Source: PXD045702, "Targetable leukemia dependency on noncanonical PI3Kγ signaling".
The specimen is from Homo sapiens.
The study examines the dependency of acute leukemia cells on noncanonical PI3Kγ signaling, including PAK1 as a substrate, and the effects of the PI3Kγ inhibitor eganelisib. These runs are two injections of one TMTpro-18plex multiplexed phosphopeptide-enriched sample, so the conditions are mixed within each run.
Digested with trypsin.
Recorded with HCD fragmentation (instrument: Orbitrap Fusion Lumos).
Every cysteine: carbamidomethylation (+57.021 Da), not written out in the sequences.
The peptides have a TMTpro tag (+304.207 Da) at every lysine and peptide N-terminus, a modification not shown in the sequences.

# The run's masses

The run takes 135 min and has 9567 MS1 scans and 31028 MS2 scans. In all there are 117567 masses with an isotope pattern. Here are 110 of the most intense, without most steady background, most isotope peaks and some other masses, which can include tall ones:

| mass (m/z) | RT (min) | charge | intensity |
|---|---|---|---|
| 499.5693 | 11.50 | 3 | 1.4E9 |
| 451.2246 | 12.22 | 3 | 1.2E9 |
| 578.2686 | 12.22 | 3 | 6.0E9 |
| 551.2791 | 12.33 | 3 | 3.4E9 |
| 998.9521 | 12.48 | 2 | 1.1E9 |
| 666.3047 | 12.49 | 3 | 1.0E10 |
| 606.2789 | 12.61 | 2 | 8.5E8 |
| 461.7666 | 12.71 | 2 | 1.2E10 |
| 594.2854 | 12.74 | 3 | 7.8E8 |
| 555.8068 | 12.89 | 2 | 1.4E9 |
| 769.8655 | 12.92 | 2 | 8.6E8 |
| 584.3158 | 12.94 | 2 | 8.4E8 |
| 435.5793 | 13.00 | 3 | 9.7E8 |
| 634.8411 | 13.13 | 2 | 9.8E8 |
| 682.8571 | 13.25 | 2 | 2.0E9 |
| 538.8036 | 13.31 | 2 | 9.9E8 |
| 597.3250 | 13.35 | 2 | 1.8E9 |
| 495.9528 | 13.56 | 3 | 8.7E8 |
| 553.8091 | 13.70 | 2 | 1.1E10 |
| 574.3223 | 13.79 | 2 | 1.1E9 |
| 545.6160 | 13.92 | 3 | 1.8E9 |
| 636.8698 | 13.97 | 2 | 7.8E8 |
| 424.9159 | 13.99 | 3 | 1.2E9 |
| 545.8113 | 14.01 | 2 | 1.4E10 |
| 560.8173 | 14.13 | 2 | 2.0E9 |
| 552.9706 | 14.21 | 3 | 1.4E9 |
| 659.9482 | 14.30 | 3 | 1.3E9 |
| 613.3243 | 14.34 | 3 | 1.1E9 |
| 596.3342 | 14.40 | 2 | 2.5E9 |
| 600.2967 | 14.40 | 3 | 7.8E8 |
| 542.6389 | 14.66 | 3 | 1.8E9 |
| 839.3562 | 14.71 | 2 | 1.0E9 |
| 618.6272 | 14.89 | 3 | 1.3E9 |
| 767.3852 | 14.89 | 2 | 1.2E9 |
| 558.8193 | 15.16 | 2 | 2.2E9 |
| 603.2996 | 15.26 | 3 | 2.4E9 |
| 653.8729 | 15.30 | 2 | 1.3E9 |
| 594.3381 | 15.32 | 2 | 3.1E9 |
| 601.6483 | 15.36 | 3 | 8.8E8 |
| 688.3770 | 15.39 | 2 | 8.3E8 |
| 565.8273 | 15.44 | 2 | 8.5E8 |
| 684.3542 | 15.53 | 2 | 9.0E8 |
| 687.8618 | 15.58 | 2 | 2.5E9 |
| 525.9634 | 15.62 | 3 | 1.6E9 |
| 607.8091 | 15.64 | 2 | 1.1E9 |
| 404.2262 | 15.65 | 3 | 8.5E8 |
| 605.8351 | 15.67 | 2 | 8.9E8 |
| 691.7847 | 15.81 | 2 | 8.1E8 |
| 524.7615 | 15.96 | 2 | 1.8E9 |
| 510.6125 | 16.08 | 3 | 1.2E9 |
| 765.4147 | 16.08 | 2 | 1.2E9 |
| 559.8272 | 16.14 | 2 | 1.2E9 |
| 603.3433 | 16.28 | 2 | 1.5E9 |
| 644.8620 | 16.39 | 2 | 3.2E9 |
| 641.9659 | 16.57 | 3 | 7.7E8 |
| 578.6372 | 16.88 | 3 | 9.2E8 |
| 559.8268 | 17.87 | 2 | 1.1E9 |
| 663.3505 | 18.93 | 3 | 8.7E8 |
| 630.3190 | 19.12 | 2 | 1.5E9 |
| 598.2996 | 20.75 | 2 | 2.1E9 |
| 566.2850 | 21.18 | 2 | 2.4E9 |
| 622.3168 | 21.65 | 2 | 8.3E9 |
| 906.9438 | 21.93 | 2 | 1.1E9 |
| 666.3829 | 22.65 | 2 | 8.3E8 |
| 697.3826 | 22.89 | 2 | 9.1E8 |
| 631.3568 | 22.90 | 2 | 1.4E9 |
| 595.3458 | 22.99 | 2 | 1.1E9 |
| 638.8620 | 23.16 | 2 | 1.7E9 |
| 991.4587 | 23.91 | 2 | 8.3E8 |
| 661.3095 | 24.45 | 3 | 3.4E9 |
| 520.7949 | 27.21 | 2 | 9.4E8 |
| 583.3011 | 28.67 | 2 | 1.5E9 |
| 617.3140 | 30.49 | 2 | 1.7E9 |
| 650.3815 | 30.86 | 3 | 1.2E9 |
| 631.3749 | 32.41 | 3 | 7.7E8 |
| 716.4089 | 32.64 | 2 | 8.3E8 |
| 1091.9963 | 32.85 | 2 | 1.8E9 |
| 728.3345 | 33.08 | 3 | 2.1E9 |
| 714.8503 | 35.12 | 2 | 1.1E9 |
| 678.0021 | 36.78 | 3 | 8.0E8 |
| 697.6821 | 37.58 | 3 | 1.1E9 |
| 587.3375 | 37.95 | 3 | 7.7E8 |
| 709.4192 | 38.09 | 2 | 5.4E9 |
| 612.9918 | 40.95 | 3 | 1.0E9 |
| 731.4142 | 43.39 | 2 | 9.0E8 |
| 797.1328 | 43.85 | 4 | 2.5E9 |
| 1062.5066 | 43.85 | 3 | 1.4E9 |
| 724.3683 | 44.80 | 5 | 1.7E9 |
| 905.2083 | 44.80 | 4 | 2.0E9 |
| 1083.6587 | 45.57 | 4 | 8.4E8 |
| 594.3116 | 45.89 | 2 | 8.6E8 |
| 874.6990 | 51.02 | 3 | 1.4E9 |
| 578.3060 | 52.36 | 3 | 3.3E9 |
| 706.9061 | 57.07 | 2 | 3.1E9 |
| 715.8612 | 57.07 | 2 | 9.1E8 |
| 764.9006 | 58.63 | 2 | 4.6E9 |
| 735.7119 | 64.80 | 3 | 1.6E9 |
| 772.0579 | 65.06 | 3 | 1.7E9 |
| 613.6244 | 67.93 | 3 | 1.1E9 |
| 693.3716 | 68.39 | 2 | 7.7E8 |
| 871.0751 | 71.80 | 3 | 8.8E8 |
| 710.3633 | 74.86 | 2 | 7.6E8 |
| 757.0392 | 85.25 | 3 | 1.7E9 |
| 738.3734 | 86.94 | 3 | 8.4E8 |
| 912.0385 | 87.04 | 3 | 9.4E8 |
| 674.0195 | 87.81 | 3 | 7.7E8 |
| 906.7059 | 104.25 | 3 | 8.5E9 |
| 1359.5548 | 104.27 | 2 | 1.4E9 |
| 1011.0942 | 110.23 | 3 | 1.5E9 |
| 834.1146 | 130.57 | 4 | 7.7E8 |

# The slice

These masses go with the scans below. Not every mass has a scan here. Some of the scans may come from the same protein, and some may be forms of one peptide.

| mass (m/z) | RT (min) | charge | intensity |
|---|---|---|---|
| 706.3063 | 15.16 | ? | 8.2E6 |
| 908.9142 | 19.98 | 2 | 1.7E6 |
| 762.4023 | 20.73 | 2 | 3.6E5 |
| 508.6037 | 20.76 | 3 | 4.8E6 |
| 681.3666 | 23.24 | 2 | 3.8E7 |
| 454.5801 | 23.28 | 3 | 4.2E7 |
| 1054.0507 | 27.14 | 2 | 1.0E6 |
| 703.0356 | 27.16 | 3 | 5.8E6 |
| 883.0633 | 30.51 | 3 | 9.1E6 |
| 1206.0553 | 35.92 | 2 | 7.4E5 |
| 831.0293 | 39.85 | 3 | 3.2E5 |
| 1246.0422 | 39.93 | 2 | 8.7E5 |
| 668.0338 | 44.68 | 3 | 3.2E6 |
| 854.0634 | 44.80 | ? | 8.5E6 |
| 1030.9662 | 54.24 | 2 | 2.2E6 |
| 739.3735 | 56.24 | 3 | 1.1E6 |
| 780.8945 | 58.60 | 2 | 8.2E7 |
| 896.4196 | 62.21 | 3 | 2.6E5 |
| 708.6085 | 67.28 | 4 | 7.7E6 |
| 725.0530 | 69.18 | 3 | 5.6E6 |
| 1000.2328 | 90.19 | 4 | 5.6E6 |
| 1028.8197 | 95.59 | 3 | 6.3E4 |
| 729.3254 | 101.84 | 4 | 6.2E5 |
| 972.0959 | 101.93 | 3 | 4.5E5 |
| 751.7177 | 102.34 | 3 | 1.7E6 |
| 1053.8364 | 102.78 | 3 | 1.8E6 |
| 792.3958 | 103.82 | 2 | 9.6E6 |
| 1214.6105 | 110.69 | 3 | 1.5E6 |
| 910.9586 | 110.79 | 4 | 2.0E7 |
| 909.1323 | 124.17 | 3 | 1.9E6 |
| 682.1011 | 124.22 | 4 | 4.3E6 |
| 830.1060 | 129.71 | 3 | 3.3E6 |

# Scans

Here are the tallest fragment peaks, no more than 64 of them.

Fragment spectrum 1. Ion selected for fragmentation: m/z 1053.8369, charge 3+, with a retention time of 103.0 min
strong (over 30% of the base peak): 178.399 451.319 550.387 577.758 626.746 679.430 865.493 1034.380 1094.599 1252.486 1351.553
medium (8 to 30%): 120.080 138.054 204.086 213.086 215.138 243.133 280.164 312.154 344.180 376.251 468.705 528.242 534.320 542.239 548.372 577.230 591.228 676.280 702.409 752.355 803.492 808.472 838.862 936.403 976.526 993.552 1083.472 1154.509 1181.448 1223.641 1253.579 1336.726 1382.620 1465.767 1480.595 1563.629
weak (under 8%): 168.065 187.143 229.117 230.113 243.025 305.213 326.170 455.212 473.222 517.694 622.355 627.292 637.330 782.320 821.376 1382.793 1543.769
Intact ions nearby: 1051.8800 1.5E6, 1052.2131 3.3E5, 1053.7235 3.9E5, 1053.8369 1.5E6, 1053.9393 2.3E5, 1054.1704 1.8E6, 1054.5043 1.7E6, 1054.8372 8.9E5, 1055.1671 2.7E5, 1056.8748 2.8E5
Match: ATCDS[Phospho]DFAVETLELETQGEEVK
Confidence in the match: 99%
Source protein: Zinc finger protein 638 (ZNF638, Q14966)
Fragment matches:
imm F 120.08
int. TL-CO 187.14
int. TL 215.14
int. VE 229.12
int. TQ 230.11
int. LE 243.13
tag ion 305.21
int. ETL-H2O 326.17
int. ETL 344.18
b1+ 376.25
y1+ 451.32
int. ETLE 473.22
y2+ 550.39
b3+ 637.33
y3+ 679.43
b4+ 752.36
y4+ 808.47
b5-H3PO4+ 821.38
y5+ 865.49
b6-H3PO4+ 936.40
y6-NH3+ 976.53
y6+ 993.55
b6+ 1034.38
b7-H3PO4+ 1083.47
y7+ 1094.60
b8-H3PO4+ 1154.51
b7+ 1181.45
y8+ 1223.64
b8+ 1252.49
b9-H3PO4+ 1253.58
y9+ 1336.73
b9+ 1351.55
b10-H3PO4+ 1382.62
y10+ 1465.77
b10+ 1480.60
b11-H2O+ 1563.63

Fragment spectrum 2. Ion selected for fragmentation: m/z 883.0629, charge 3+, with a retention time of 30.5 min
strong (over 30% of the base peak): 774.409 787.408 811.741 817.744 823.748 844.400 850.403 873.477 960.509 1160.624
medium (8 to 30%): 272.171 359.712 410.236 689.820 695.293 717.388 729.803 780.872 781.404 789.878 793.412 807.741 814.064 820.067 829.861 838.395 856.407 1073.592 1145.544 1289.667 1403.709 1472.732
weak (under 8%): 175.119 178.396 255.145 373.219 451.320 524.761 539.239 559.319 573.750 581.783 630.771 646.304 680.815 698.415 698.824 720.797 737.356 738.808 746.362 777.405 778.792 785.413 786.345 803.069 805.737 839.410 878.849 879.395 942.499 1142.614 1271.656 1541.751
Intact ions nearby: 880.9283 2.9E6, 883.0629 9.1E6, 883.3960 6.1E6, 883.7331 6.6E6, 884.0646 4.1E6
Match: RTSS[Phospho]TCS[Phospho]NESLSVGGTSVTPR
Confidence in the match: 60%
Close rivals: RTS[Phospho]STCS[Phospho]NESLSVGGTSVTPR - 25%; RT[Phospho]SSTCS[Phospho]NESLSVGGTSVTPR - 10%
Too few site-determining ions to place the modification firmly.
Source protein: TBC1 domain family member 4 (TBC1D4, O60343)
Fragment matches under the best match:
y1+ 175.12
y2-NH3+ 255.15
y2+ 272.17
b4-H3PO4++ 359.71
y3+ 373.22
b5-H3PO4++ 410.24
b6++ 539.24
y5+ 559.32
b7-H3PO4++ 573.75
b8-H3PO4++ 630.77
b9-H3PO4++ 695.29
y7+ 717.39
b10-H3PO4++ 738.81
y8+ 774.41
b10-H2O++ 778.79
prec-H3PO4+++ 850.40
y9+ 873.48
b12-H2O++ 878.85
y10-H2O+ 942.50
y10+ 960.51
y11+ 1073.59
y12-H2O+ 1142.61
y12+ 1160.62
y13-H2O+ 1271.66
y13+ 1289.67
y14+ 1403.71
y15-H3PO4+ 1472.73

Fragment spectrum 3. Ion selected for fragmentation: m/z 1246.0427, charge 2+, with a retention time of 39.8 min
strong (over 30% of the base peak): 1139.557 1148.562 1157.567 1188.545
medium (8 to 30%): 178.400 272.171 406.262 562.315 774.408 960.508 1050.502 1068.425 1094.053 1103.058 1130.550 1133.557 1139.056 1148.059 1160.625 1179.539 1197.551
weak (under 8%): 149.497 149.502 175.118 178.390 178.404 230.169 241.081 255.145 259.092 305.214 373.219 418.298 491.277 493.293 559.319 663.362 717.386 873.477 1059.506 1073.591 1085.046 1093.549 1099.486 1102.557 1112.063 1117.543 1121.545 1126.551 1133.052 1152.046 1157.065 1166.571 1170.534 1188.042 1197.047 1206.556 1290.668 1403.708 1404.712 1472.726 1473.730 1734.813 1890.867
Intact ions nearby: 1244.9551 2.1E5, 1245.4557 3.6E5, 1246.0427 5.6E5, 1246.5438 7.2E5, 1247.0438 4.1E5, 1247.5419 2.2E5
Match: TSS[Phospho]TCS[Phospho]NESLSVGGTSVTPR
Confidence in the match: 85%
Close rivals: TSST[Phospho]CS[Phospho]NESLSVGGTSVTPR - 10%
Too few site-determining ions to place the modification firmly.
Source protein: TBC1 domain family member 4 (TBC1D4, O60343)
Fragment matches under the best match:
y1+ 175.12
y2-NH3+ 255.15
y2+ 272.17
tag ion 305.21
y3+ 373.22
b1+ 406.26
b2+ 493.29
y5+ 559.32
b3-H3PO4+ 562.32
b4-H3PO4+ 663.36
y7+ 717.39
y8+ 774.41
y9+ 873.48
y10+ 960.51
y11+ 1073.59
y12+ 1160.63
prec-H3PO4++ 1197.05
y14+ 1403.71
y14+ 13C 1404.71
y15-H3PO4+ 1472.73
y15-H3PO4+ 13C 1473.73

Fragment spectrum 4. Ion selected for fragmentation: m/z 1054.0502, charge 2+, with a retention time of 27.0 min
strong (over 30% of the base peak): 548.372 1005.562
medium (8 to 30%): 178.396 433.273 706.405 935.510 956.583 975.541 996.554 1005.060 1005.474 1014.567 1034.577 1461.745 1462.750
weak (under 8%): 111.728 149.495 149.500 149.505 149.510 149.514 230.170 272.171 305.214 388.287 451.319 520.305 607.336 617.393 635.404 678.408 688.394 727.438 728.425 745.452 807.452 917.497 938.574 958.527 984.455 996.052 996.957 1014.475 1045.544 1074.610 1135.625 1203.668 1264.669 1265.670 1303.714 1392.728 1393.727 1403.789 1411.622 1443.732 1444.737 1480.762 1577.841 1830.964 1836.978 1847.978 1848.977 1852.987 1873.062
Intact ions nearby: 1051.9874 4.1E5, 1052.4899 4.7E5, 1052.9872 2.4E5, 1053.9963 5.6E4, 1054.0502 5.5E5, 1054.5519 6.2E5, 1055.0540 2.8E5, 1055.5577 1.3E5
Match: QSSVTQVTEQS[Phospho]PK
Confidence in the match: 99%
Source protein: Zinc finger protein 638 (ZNF638, Q14966)
Fragment matches:
tag ion 305.21
b1+ 433.27
y1+ 451.32
b2+ 520.31
y2+ 548.37
b3+ 607.34
y3-H3PO4+ 617.39
a4+ 678.41
b4-H2O+ 688.39
b4+ 706.41
y4-H3PO4+ 745.45
b5+ 807.45
b6-H2O+ 917.50
b6+ 935.51
y6-H3PO4+ 975.54
prec-H3PO4++ 1005.06
b7+ 1034.58
prec-NH3++ 1045.54
y7-H3PO4+ 1074.61
b8+ 1135.63
b9+ 1264.67
b9+ 13C 1265.67
y9-H3PO4+ 1303.71
b10+ 1392.73
b10+ 13C 1393.73
b11-H3PO4+ 1461.75
b11-H3PO4+ 13C 1462.75

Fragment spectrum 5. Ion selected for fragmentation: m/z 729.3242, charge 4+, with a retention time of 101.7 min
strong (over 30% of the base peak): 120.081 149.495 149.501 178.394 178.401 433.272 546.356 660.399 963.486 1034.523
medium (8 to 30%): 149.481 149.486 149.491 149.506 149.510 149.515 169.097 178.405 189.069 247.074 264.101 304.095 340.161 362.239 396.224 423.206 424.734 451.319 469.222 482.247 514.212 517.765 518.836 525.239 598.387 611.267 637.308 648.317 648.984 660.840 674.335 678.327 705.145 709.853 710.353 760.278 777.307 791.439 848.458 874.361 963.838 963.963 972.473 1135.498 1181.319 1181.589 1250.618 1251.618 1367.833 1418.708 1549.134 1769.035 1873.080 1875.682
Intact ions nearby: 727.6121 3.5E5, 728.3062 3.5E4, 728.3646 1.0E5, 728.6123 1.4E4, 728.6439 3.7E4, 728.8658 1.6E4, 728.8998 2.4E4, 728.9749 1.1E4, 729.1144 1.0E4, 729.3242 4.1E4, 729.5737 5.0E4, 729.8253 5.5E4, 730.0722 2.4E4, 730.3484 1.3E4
Match: GAINMGDAFS[Phospho]PAPAGNQGPPPMMGMN
Confidence in the match: 99%
Source protein: Paraspeckle component 1 (PSPC1, Q8WXF1)
Fragment matches:
imm F 120.08
int. PA 169.10
int. MG 189.07
y2-NH3+ 247.07
y2+ 264.10
y3-NH3+ 304.10
int. PAGN 340.16
b1+ 362.24
int. PPPM 423.21
b2+ 433.27
int. PPMMG 514.21
int. PAGNQG 525.24
b3+ 546.36
int. PPPMMG 611.27
b4+ 660.40
y7-NH3+ 760.28
y7+ 777.31
b5+ 791.44
b6+ 848.46
y8+ 874.36
b7+ 963.49
b8+ 1034.52
b9+ 1181.59
b10-H3PO4+ 1250.62
b12-H3PO4+ 1418.71

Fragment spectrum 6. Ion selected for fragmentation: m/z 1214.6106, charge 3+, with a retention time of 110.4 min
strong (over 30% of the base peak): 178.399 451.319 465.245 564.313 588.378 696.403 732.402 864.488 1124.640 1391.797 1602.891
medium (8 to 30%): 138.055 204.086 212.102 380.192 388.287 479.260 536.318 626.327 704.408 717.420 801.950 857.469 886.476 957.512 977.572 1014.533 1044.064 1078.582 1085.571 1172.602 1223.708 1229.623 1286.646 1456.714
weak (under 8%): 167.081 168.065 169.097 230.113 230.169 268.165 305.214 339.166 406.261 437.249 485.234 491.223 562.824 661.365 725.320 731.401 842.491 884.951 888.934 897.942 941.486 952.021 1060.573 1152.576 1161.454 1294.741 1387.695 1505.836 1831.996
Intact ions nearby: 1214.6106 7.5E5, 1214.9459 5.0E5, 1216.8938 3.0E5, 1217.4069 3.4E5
Match: CVPAPGAGASGGTS[Phospho]PSATQPNPAVFIFEHK via the M+1 peak
Confidence in the match: 95%
Source protein: TBC1 domain family member 4 (TBC1D4, O60343)
Fragment matches:
int. PA 169.10
int. PN 212.10
int. TQ 230.11
int. VPA 268.17
tag ion 305.21
int. PNPA 380.19
a1+ 437.25
y1+ 451.32
b1+ 465.25
int. PNPAV 479.26
int. PSATQ 485.23
a2+ 536.32
y6++ 562.82
b2+ 564.31
y2+ 588.38
int. PNPAVF 626.33
b3+ 661.37
y9++ 696.40
a4+ 704.41
y3+ 717.42
b4+ 732.40
y11++ 801.95
y12-NH3++ 857.47
y4+ 864.49
b6+ 886.48
y14++ 952.02
b7+ 957.51
y5+ 977.57
b8+ 1014.53
y16++ 1044.06
y17-H3PO4++ 1078.58
b9+ 1085.57
y6+ 1124.64
b10+ 1172.60
y7+ 1223.71
b11+ 1229.62
b12+ 1286.65
y8+ 1294.74
b13+ 1387.70
y9+ 1391.80
b14-H3PO4+ 1456.71
y10+ 1505.84
y11+ 1602.89
y13+ 1832.00

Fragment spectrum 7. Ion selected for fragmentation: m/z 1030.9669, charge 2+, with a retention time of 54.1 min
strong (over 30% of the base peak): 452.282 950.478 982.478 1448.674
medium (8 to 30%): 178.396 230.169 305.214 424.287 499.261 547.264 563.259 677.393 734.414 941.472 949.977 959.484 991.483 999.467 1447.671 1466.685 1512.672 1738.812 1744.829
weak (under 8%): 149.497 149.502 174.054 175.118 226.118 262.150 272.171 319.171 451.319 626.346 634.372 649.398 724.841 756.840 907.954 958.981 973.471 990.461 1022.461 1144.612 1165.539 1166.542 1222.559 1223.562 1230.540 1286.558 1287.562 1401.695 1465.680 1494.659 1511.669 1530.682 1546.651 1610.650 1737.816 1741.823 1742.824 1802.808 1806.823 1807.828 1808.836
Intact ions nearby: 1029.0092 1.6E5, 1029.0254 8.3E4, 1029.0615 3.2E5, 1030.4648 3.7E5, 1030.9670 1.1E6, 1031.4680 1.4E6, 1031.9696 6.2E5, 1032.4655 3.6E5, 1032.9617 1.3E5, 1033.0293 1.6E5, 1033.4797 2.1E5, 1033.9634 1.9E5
Match: FPQGPPS[Phospho]QM[Oxidation]GSPMGSR
Confidence in the match: 60%
Close rivals: FPQGPPSQMGS[Phospho]PM[Oxidation]GSR - 25%; FPQGPPS[Phospho]QMGSPM[Oxidation]GSR - 15%
Too few site-determining ions to place the modification firmly.
Source protein: Paraspeckle component 1 (PSPC1, Q8WXF1)
Fragment matches under the best match:
y1+ 175.12
y2+ 262.15
tag ion 305.21
y3+ 319.17
a1+ 424.29
b1+ 452.28
y5+ 547.26
a3+ 649.40
b3+ 677.39
b4+ 734.41
y13-H3PO4+ 1286.56
y13-H3PO4+ 13C 1287.56
y15-H3PO4+ 1511.67

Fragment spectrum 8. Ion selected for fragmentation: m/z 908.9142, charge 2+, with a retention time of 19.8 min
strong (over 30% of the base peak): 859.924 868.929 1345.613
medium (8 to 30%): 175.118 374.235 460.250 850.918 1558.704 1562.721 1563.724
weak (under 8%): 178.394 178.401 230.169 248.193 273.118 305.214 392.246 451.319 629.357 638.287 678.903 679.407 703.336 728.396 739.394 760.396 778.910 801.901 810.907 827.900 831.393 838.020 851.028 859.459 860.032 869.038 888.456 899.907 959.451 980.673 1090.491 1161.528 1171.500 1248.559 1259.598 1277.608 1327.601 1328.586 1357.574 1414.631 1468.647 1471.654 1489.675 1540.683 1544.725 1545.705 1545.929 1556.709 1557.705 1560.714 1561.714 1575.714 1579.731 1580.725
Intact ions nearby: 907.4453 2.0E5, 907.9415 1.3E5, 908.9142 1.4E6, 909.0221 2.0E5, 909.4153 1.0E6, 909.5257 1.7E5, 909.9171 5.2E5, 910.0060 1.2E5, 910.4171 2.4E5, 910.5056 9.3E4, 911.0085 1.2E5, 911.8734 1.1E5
Match: S[Phospho]PSAMQQQDGLDR
Confidence in the match: 99%
Source protein: TBC1 domain family member 4 (TBC1D4, O60343)
Fragment matches:
y1+ 175.12
y2-NH3+ 273.12
tag ion 305.21
y4+ 460.25
b4-H3PO4+ 629.36
b3-H2O+ 638.29
y6+ 703.34
b5-H3PO4+ 760.40
y7+ 831.39
prec-H3PO4++ 859.92
b6-H3PO4+ 888.46
prec-H2O++ 899.91
y8+ 959.45
y9+ 1090.49
y10+ 1161.53
y11+ 1248.56
b9-H3PO4+ 1259.60
y12-H2O+ 1327.60
y12-NH3+ 1328.59
y12+ 1345.61
b9+ 1357.57
b12-H3PO4+ 1544.73

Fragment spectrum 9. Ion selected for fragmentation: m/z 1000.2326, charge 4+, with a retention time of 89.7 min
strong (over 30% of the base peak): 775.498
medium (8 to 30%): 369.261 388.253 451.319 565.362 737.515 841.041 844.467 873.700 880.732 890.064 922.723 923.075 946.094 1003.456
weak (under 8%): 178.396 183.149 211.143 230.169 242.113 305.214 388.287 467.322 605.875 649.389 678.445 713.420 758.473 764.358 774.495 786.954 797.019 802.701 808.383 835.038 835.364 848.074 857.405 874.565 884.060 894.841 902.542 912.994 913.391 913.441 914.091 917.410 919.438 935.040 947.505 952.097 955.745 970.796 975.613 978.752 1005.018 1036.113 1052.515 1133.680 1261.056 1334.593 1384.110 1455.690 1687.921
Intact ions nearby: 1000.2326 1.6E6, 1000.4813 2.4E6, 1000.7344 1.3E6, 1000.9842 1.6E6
Match: KPVNYSQFDHS[Phospho]DS[Phospho]DDDFVSATVPLNK
Confidence in the match: 99%
Source protein: RAD51-associated protein 1 (RAD51AP1, Q96B01)
Fragment matches:
int. PL-CO 183.15
int. PL 211.14
tag ion 305.21
b1++ 369.26
y4++ 388.25
y1+ 451.32
b3++ 467.32
y2+ 565.36
b5++ 605.88
b6++ 649.39
y3+ 678.45
b7++ 713.42
b1+ 737.52
y4-NH3+ 758.47
y4+ 775.50
b8++ 786.95
b14+++ 797.02
b15+++ 835.36
b9++ 844.47
b16+++ 873.70
y5+ 874.57
b10++ 912.99
b17+++ 922.72
b11-H3PO4++ 947.51
b18+++ 955.75
y6+ 975.61
b12-H3PO4++ 1005.02
y8+ 1133.68
b16-H3PO4++ 1261.06
b17-H3PO4++ 1334.59
b9+ 1687.92

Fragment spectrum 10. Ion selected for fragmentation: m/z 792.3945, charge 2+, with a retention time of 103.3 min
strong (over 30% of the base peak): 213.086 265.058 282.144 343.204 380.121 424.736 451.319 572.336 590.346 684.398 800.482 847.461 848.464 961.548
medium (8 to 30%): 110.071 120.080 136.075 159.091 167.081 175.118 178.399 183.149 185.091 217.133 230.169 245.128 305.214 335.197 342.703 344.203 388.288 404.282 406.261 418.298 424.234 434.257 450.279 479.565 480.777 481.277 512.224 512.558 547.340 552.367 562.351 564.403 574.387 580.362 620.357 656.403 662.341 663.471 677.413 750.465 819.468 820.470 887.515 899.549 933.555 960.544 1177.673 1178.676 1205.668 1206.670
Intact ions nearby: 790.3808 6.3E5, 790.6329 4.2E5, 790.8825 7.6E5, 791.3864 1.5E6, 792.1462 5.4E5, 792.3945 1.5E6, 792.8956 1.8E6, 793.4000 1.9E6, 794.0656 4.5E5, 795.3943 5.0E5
Match: ELHYLPFPS[Phospho]P
Confidence in the match: 99%
Source protein: Melanoregulin (MREG, Q8N565)
Fragment matches:
imm H 110.07
imm F 120.08
imm Y 136.08
y2-H3PO4+ 185.09
y2-H2O+ 265.06
y3-H3PO4+ 282.14
tag ion 305.21
y3+ 380.12
a1+ 406.26
b1+ 434.26
b5++ 480.78
b2+ 547.34
a3+ 656.40
b3+ 684.40
a4+ 819.47
b4+ 847.46
b5+ 960.54

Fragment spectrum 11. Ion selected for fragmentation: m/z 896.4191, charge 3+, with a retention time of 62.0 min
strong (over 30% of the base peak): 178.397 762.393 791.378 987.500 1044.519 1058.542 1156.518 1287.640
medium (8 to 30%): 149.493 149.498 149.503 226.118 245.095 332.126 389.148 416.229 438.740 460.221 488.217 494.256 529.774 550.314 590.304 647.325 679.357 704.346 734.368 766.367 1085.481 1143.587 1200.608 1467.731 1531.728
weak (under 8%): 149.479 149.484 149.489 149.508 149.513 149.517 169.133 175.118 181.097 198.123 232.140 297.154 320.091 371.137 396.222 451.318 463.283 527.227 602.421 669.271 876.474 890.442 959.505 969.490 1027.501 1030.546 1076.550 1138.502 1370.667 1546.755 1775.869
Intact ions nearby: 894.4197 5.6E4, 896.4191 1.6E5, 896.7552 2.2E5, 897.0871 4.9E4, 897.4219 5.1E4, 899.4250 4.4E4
Match: TGSET[Phospho]PQAPM[Oxidation]SGVGPVSGGPGGFGR
Confidence in the match: 99%
Source protein: Paraspeckle component 1 (PSPC1, Q8WXF1)
Fragment matches:
y1+ 175.12
int. PQ-CO 198.12
int. PQ 226.12
y2+ 232.14
int. PM[Oxidation] 245.10
int. PQA 297.15
int. PM[Oxidation]S 332.13
int. PM[Oxidation]SG 389.15
b2+ 463.28
int. PM[Oxidation]SGV 488.22
y11++ 494.26
b3+ 550.31
y6+ 590.30
y7+ 647.33
b4+ 679.36
y8+ 704.35
y17-CH4SO++ 734.37
b5-H3PO4+ 762.39
y17++ 766.37
y9+ 791.38
y10+ 890.44
y11-H2O+ 969.49
y11+ 987.50
y12-NH3+ 1027.50
y12+ 1044.52
b8-H3PO4+ 1058.54
b7+ 1085.48
b8-H2O+ 1138.50
y13+ 1143.59
b8+ 1156.52
y14+ 1200.61
y15+ 1287.64
y17-CH4SO+ 1467.73
y17+ 1531.73

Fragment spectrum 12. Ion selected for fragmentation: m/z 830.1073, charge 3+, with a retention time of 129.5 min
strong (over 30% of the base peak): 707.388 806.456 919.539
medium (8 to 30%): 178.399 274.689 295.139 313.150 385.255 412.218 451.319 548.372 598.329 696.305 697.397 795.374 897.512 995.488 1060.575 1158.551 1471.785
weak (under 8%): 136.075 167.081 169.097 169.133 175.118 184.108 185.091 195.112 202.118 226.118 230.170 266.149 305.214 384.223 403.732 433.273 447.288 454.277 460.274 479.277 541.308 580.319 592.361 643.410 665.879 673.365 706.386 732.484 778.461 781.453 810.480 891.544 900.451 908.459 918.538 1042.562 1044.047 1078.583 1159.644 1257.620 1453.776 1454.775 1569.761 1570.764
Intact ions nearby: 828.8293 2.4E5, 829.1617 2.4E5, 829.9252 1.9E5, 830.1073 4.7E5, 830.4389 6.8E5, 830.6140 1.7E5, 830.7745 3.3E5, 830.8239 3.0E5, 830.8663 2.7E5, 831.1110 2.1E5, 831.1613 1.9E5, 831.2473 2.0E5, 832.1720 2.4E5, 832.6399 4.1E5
Match: SSLDVLPSQVYSLVGSS[Phospho]PLR
Confidence in the match: 95%
Source protein: Homeodomain-interacting protein kinase 1 (HIPK1, Q86Z02)
Fragment matches:
imm Y 136.08
int. PS-H2O 167.08
y1+ 175.12
int. PS 185.09
int. PSQ-H2O 295.14
tag ion 305.21
int. PSQ 313.15
y3+ 385.26
int. PSQV 412.22
y4-H3PO4+ 454.28
b2+ 479.28
y5-H3PO4+ 541.31
b3+ 592.36
y6-H3PO4+ 598.33
y6+ 696.31
y7-H3PO4+ 697.40
b4+ 707.39
a5+ 778.46
y7+ 795.37
b5+ 806.46
y8-H3PO4+ 810.48
a6+ 891.54
y9-H3PO4+ 897.51
y8+ 908.46
b6+ 919.54
y9+ 995.49
y10-H3PO4+ 1060.58
y10+ 1158.55
y11-H3PO4+ 1159.64
y11+ 1257.62
y14-H3PO4+ 1471.79
y14+ 1569.76
y14+ 13C 1570.76

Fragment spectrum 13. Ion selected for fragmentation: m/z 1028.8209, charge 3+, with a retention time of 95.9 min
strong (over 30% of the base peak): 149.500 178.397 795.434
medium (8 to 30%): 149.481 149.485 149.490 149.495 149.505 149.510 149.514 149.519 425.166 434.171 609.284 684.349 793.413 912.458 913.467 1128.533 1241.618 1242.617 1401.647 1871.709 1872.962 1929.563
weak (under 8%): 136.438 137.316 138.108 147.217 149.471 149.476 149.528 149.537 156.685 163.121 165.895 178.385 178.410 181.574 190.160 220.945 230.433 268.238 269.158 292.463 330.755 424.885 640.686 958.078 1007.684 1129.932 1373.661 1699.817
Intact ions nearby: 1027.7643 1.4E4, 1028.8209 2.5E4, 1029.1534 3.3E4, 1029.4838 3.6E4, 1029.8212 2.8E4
Match: SYEIDSEICPPDDLAS[Phospho]LPSCK
Confidence in the match: 90%
Source protein: CDK5 regulatory subunit-associated protein 2 (CDK5RAP2, Q96SN8)
Fragment matches:
int. PPDD 425.17
int. PPDDLA 609.28
b3+ 684.35
y12-H3PO4++ 793.41
y4+ 795.43
b5+ 912.46
b5+ 13C 913.47
b7+ 1128.53
b8+ 1241.62
y8-NH3+ 1242.62
a9+ 1373.66
b9+ 1401.65

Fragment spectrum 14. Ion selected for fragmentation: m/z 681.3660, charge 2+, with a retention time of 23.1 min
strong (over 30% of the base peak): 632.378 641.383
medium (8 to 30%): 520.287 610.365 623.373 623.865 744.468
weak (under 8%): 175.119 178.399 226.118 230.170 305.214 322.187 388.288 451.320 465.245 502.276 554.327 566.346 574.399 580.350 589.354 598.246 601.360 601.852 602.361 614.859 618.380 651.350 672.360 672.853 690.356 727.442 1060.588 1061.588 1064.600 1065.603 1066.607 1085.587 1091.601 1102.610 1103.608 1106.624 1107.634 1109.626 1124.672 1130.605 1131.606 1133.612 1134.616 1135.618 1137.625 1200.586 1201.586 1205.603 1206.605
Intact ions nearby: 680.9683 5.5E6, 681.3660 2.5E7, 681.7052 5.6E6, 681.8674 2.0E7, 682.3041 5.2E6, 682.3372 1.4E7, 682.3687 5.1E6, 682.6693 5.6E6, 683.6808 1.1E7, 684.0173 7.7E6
Match: IRTS[Phospho]PTFR
Confidence in the match: 95%
Source protein: Large ribosomal subunit protein uL23 (RPL23A, P62750)
Fragment matches:
y1+ 175.12
tag ion 305.21
y2+ 322.19
y4-H2O+ 502.28
y4+ 520.29
b2+ 574.40
prec-H3PO4++ 632.38
prec-H2O++ 672.36
prec-NH3++ 672.85
y6-H3PO4+ 690.36
b4-H3PO4+ 744.47

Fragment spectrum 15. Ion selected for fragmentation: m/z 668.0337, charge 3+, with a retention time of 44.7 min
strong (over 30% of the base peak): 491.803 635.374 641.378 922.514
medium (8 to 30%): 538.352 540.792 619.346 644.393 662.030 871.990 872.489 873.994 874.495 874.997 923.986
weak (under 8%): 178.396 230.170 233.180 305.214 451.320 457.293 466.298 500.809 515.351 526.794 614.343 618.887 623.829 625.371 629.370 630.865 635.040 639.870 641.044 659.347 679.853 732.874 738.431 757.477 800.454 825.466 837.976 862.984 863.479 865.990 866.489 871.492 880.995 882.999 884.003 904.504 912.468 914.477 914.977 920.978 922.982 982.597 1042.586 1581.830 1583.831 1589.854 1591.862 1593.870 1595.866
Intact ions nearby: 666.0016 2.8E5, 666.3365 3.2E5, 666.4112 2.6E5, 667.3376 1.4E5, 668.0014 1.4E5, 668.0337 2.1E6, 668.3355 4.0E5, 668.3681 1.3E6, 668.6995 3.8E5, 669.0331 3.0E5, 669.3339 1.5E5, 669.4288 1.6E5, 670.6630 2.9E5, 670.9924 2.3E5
Match: PLEIRS[Phospho]PSAESK
Confidence in the match: 99%
Source protein: RAD51-associated protein 1 (RAD51AP1, Q96B01)
Fragment matches:
tag ion 305.21
y1+ 451.32
b5++ 457.29
b6-H3PO4++ 491.80
b2+ 515.35
y2+ 538.35
b6++ 540.79
b8-H2O++ 623.83
y9-H3PO4++ 630.87
prec-H3PO4+++ 635.37
b3+ 644.39
b9-H2O++ 659.35
prec-H2O+++ 662.03
y9++ 679.85
b10++ 732.87
y4+ 738.43
b4+ 757.48
y5+ 825.47
y6-H2O+ 904.50
y6+ 922.51
b6-H3PO4+ 982.60

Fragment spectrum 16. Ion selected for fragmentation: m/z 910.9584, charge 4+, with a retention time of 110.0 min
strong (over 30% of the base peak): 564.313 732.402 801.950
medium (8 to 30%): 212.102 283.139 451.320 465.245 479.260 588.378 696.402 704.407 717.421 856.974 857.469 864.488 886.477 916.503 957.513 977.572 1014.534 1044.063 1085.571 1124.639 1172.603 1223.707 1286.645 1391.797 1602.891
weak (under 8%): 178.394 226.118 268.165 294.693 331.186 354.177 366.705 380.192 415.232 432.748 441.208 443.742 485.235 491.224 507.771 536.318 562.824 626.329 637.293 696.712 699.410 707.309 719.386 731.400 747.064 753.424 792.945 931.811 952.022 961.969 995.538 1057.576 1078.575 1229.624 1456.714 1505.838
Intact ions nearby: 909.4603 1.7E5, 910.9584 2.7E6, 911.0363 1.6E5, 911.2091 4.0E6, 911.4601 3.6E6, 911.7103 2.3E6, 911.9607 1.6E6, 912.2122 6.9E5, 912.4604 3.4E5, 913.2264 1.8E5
Match: CVPAPGAGASGGTS[Phospho]PSATQPNPAVFIFEHK
Confidence in the match: 98%
Source protein: TBC1 domain family member 4 (TBC1D4, O60343)
Fragment matches:
int. PN 212.10
int. QP 226.12
int. VPA 268.17
int. NPA 283.14
y2++ 294.69
int. PGAGA 354.18
int. PNPA 380.19
int. PAVF 415.23
y4++ 432.75
int. TQPN 441.21
y1+ 451.32
b1+ 465.25
int. PNPAV 479.26
int. PSATQ 485.24
a2+ 536.32
y6++ 562.82
b2+ 564.31
y2+ 588.38
int. PNPAVF 626.33
y9++ 696.40
y3-H2O+ 699.41
a4+ 704.41
y3+ 717.42
b4+ 732.40
y10++ 753.42
y11-H2O++ 792.95
y11++ 801.95
y12-H2O++ 856.97
y12-NH3++ 857.47
y4+ 864.49
b6+ 886.48
y13++ 916.50
y14++ 952.02
b7+ 957.51
y5+ 977.57
y15++ 995.54
b8+ 1014.53
y16++ 1044.06
a9+ 1057.58
y17-H3PO4++ 1078.58
b9+ 1085.57
y6+ 1124.64
b10+ 1172.60
y7+ 1223.71
b11+ 1229.62
b12+ 1286.65
y9+ 1391.80
b14-H3PO4+ 1456.71
y10+ 1505.84
y11+ 1602.89

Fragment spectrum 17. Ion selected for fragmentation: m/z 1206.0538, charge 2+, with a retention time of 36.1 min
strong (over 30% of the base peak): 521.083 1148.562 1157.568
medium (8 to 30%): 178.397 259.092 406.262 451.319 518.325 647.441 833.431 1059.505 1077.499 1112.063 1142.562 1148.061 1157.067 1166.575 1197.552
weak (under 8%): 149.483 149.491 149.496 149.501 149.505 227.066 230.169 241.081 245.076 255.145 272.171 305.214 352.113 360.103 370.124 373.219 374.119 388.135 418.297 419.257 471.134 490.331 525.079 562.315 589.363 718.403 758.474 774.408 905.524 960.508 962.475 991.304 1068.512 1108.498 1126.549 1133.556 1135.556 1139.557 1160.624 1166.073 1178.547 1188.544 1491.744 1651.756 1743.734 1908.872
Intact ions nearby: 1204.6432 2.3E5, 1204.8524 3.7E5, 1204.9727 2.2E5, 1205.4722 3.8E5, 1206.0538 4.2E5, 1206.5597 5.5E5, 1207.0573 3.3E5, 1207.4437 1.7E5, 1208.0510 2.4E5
Match: TSS[Phospho]TCSNESLSVGGTSVTPR
Confidence in the match: 30%
Close rivals: TS[Phospho]STCSNESLSVGGTSVTPR - 25%; TSSTCS[Phospho]NESLSVGGTSVTPR - 25%; TSST[Phospho]CSNESLSVGGTSVTPR - 10%
Too few site-determining ions to place the modification firmly.
Source protein: TBC1 domain family member 4 (TBC1D4, O60343)
Fragment matches under the best match:
y2-NH3+ 255.15
y2+ 272.17
tag ion 305.21
y3+ 373.22
b1+ 406.26
b3-H3PO4+ 562.32
y8+ 774.41
y10+ 960.51
prec-H3PO4++ 1157.07
y12+ 1160.62
prec-NH3++ 1197.55

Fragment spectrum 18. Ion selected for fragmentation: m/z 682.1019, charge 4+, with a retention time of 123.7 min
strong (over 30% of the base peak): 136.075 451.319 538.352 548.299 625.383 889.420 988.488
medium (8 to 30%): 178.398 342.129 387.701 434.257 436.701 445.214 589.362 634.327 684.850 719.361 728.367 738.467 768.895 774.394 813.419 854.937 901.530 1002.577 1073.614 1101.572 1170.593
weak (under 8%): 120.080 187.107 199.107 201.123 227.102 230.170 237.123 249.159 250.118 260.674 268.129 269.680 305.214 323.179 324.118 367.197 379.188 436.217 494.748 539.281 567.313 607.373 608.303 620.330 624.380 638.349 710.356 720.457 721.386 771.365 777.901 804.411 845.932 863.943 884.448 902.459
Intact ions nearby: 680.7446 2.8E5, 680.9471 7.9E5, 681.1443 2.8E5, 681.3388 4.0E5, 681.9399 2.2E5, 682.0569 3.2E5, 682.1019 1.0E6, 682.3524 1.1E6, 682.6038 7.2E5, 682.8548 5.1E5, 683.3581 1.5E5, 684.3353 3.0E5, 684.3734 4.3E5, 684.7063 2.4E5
Match: ENPEDVLS[Phospho]PTSVATYLSSK
Confidence in the match: 95%
Source protein: CDK5 regulatory subunit-associated protein 2 (CDK5RAP2, Q96SN8)
Fragment matches:
imm Y 136.08
int. SV 187.11
int. PT 199.11
int. LS 201.12
int. PE 227.10
y2-H2O++ 260.67
y2++ 269.68
tag ion 305.21
int. PED-H2O 324.12
int. PED 342.13
b1+ 434.26
y1+ 451.32
y2+ 538.35
b2+ 548.30
y3-H2O+ 607.37
y3+ 625.38
y4-H2O+ 720.46
y4+ 738.47
b4+ 774.39
b5+ 889.42
y5+ 901.53
b6+ 988.49
y6+ 1002.58
y7+ 1073.61
b7+ 1101.57
b8-H3PO4+ 1170.59

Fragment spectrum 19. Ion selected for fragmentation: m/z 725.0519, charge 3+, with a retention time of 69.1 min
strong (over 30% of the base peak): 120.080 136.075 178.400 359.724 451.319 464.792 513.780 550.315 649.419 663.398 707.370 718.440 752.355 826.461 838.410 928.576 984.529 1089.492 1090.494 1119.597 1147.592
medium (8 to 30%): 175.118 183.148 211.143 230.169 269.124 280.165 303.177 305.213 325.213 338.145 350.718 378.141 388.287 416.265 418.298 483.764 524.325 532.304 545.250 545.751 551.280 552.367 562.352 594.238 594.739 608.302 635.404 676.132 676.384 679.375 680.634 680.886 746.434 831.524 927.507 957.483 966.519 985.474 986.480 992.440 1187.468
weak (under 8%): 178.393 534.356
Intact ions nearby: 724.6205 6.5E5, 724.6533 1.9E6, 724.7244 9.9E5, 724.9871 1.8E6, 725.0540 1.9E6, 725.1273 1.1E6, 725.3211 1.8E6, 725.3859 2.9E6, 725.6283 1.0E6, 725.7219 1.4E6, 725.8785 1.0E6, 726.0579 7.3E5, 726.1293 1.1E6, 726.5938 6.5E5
Match: GSTIYTGYPLS[Phospho]PTK
Confidence in the match: 99%
Source protein: Homeodomain-interacting protein kinase 1 (HIPK1, Q86Z02)
Fragment matches:
imm Y 136.08
int. PL-CO 183.15
int. PL 211.14
tag ion 305.21
y3++ 325.21
y4-H3PO4++ 359.72
int. PLS[Phospho] 378.14
y5-H3PO4++ 416.27
y1+ 451.32
y6-H3PO4++ 464.79
y6++ 513.78
b3-H2O+ 532.30
y2-H2O+ 534.36
b3+ 550.32
y2+ 552.37
a4+ 635.40
y3+ 649.42
b4+ 663.40
y4-H3PO4+ 718.44
b5+ 826.46
y5-H3PO4+ 831.52
b6+ 927.51
y6-H3PO4+ 928.58
b7-H2O+ 966.52
b7+ 984.53
a8+ 1119.60
b8+ 1147.59

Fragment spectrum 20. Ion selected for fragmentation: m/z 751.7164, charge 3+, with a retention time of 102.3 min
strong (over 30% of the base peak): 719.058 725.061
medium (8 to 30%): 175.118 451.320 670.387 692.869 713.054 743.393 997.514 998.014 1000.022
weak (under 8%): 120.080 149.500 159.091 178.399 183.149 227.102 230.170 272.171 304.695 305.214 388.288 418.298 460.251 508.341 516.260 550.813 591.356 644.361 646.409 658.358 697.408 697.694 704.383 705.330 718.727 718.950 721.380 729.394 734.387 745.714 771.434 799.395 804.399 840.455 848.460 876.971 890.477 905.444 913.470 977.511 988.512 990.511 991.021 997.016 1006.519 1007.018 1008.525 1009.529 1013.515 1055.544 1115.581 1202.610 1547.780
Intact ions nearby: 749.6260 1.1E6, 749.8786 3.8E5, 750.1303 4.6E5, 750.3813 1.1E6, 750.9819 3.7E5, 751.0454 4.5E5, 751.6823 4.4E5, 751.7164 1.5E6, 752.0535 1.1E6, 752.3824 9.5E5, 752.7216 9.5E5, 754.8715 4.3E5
Match: FRPFTFSQS[Phospho]TPIGLDR
Confidence in the match: 98%
Source protein: Isoform 6 of Spermatogenesis-associated protein 13 (SPATA13, Q96N96-6) (or a close relative)
Fragment matches:
imm F 120.08
y1+ 175.12
b2++ 304.70
tag ion 305.21
y4+ 460.25
b6++ 550.81
b2-NH3+ 591.36
b8++ 658.36
y6+ 670.39
b9-H3PO4++ 692.87
prec-H3PO4+++ 719.06
b10-H3PO4++ 743.39
prec-H2O+++ 745.71
y7+ 771.43
y8-H3PO4+ 840.46
b12-H3PO4++ 848.46
b13-H3PO4++ 876.97
b15-H3PO4++ 991.02
y10-H3PO4+ 1055.54
y11-H3PO4+ 1202.61
y14-H3PO4+ 1547.78

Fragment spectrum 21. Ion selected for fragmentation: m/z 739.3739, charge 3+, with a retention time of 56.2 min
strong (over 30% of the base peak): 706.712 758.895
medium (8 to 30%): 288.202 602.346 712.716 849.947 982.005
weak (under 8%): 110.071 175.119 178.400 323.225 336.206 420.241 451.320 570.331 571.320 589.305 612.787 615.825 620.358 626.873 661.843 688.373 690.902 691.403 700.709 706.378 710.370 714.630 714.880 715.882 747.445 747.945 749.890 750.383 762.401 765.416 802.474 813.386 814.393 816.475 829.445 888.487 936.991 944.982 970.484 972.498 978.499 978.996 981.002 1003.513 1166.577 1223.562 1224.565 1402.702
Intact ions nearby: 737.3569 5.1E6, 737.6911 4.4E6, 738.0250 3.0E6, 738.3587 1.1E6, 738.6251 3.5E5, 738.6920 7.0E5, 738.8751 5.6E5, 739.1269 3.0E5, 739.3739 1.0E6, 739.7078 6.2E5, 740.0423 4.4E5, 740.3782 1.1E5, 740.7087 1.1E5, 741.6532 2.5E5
Match: DLS[Phospho]PPRYDSLVQSQAR
Confidence in the match: 99%
Source protein: CDK5 regulatory subunit-associated protein 2 (CDK5RAP2, Q96SN8)
Fragment matches:
y1+ 175.12
b1+ 420.24
y5+ 589.31
b3-H3PO4+ 602.35
b8-H3PO4++ 615.83
y11++ 661.84
y6+ 688.37
prec-H3PO4+++ 706.71
y12++ 710.37
b10-H3PO4++ 715.88
y13-H2O++ 749.89
y13-NH3++ 750.38
y13++ 758.90
b11-H3PO4++ 765.42
b12-H3PO4++ 829.45
y15-H3PO4++ 849.95
y8+ 888.49
b14-H3PO4++ 936.99
y9+ 1003.51
y10+ 1166.58
y12-NH3+ 1402.70

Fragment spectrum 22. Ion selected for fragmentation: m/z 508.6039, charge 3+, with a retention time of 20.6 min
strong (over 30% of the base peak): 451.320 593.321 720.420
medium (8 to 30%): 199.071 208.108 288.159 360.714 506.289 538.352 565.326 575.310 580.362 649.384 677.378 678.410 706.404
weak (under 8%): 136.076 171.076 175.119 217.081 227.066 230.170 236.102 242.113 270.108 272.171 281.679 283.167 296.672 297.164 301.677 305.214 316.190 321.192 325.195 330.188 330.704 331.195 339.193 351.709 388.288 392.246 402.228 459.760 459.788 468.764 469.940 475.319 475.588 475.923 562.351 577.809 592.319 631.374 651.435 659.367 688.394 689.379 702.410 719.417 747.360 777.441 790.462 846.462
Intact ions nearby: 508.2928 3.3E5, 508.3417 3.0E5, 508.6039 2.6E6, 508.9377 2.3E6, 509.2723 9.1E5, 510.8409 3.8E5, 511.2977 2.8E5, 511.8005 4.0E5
Match: SNSLAS[Phospho]EK
Confidence in the match: 99%
Source protein: TBC1 domain family member 4 (TBC1D4, O60343)
Fragment matches:
y2-H2O++ 281.68
tag ion 305.21
y3-H3PO4++ 325.20
y4-H3PO4++ 360.71
b1+ 392.25
y1+ 451.32
b2+ 506.29
y2-H2O+ 562.35
a3+ 565.33
b3-H2O+ 575.31
y2+ 580.36
b3+ 593.32
y3-H3PO4+ 649.38
a4+ 678.41
b4-H2O+ 688.39
b4-NH3+ 689.38
b4+ 706.40
y4-H3PO4+ 720.42
y3+ 747.36
b5+ 777.44
b6-H3PO4+ 846.46

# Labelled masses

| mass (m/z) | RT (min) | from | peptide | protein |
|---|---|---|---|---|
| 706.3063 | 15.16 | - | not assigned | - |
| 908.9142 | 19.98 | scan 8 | S[Phospho]PSAMQQQDGLDR | TBC1D4 |
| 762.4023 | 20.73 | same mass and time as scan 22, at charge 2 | SNSLAS[Phospho]EK | TBC1D4 |
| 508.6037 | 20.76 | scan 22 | SNSLAS[Phospho]EK | TBC1D4 |
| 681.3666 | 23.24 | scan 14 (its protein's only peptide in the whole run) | IRTS[Phospho]PTFR | RPL23A (rests on one peptide) |
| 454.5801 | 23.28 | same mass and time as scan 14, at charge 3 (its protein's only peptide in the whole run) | IRTS[Phospho]PTFR | RPL23A (rests on one peptide) |
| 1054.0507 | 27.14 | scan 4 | QSSVTQVTEQS[Phospho]PK | ZNF638 |
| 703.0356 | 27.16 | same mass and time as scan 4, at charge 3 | QSSVTQVTEQS[Phospho]PK | ZNF638 |
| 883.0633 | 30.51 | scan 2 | RTSS[Phospho]TCS[Phospho]NESLSVGGTSVTPR (site uncertain) | TBC1D4 |
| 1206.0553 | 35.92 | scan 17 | TSS[Phospho]TCSNESLSVGGTSVTPR (site uncertain) | TBC1D4 |
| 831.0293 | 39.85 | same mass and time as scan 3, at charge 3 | TSS[Phospho]TCS[Phospho]NESLSVGGTSVTPR (site uncertain) | TBC1D4 |
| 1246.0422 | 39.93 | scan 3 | TSS[Phospho]TCS[Phospho]NESLSVGGTSVTPR (site uncertain) | TBC1D4 |
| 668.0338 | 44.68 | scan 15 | PLEIRS[Phospho]PSAESK | RAD51AP1 |
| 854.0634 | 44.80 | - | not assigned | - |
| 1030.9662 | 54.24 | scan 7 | FPQGPPS[Phospho]QM[Oxidation]GSPMGSR (site uncertain) | PSPC1 |
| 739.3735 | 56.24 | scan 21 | DLS[Phospho]PPRYDSLVQSQAR | CDK5RAP2 |
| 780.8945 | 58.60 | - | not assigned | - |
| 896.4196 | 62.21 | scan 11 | TGSET[Phospho]PQAPM[Oxidation]SGVGPVSGGPGGFGR | PSPC1 |
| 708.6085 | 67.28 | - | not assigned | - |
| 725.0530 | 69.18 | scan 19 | GSTIYTGYPLS[Phospho]PTK | HIPK1 |
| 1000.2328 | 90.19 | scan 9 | KPVNYSQFDHS[Phospho]DS[Phospho]DDDFVSATVPLNK | RAD51AP1 |
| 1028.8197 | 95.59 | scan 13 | SYEIDSEICPPDDLAS[Phospho]LPSCK | CDK5RAP2 |
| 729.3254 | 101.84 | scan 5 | GAINMGDAFS[Phospho]PAPAGNQGPPPMMGMN | PSPC1 |
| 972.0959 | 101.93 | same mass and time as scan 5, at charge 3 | GAINMGDAFS[Phospho]PAPAGNQGPPPMMGMN | PSPC1 |
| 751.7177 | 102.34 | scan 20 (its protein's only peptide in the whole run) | FRPFTFSQS[Phospho]TPIGLDR | SPATA13 (or a close relative) (rests on one peptide) |
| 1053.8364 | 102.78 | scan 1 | ATCDS[Phospho]DFAVETLELETQGEEVK | ZNF638 |
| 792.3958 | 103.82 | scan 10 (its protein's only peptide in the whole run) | ELHYLPFPS[Phospho]P | MREG (rests on one peptide) |
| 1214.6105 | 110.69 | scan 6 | CVPAPGAGASGGTS[Phospho]PSATQPNPAVFIFEHK via the M+1 peak | TBC1D4 |
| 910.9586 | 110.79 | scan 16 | CVPAPGAGASGGTS[Phospho]PSATQPNPAVFIFEHK | TBC1D4 |
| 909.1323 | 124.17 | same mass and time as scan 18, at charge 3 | ENPEDVLS[Phospho]PTSVATYLSSK | CDK5RAP2 |
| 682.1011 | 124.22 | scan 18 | ENPEDVLS[Phospho]PTSVATYLSSK | CDK5RAP2 |
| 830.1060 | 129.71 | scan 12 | SSLDVLPSQVYSLVGSS[Phospho]PLR | HIPK1 |

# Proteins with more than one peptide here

- Scans 1 and 4: 2 peptides of Zinc finger protein 638 (ZNF638, Q14966). These scans cover residues 118-130 and 1154-1175 of its 1978 residues.
- Scans 2, 3, 6, 8, 16, 17 and 22: 5 peptides of TBC1 domain family member 4 (TBC1D4, O60343). These scans cover residues 93-122, 595-602, 748-768 and 787-799 of its 1298 residues.
- Scans 5, 7 and 11: 3 peptides of Paraspeckle component 1 (PSPC1, Q8WXF1). These scans cover residues 400-425 and 467-507 of its 523 residues.
- Scans 9 and 15: 2 peptides of RAD51-associated protein 1 (RAD51AP1, Q96B01). These scans cover residues 9-34 and 289-300 of its 352 residues.
- Scans 12 and 19: 2 peptides of Homeodomain-interacting protein kinase 1 (HIPK1, Q86Z02). These scans cover residues 856-875 and 1190-1203 of its 1210 residues.
- Scans 13, 18 and 21: 3 peptides of CDK5 regulatory subunit-associated protein 2 (CDK5RAP2, Q96SN8). These scans cover residues 1046-1085 and 1236-1251 of its 1893 residues.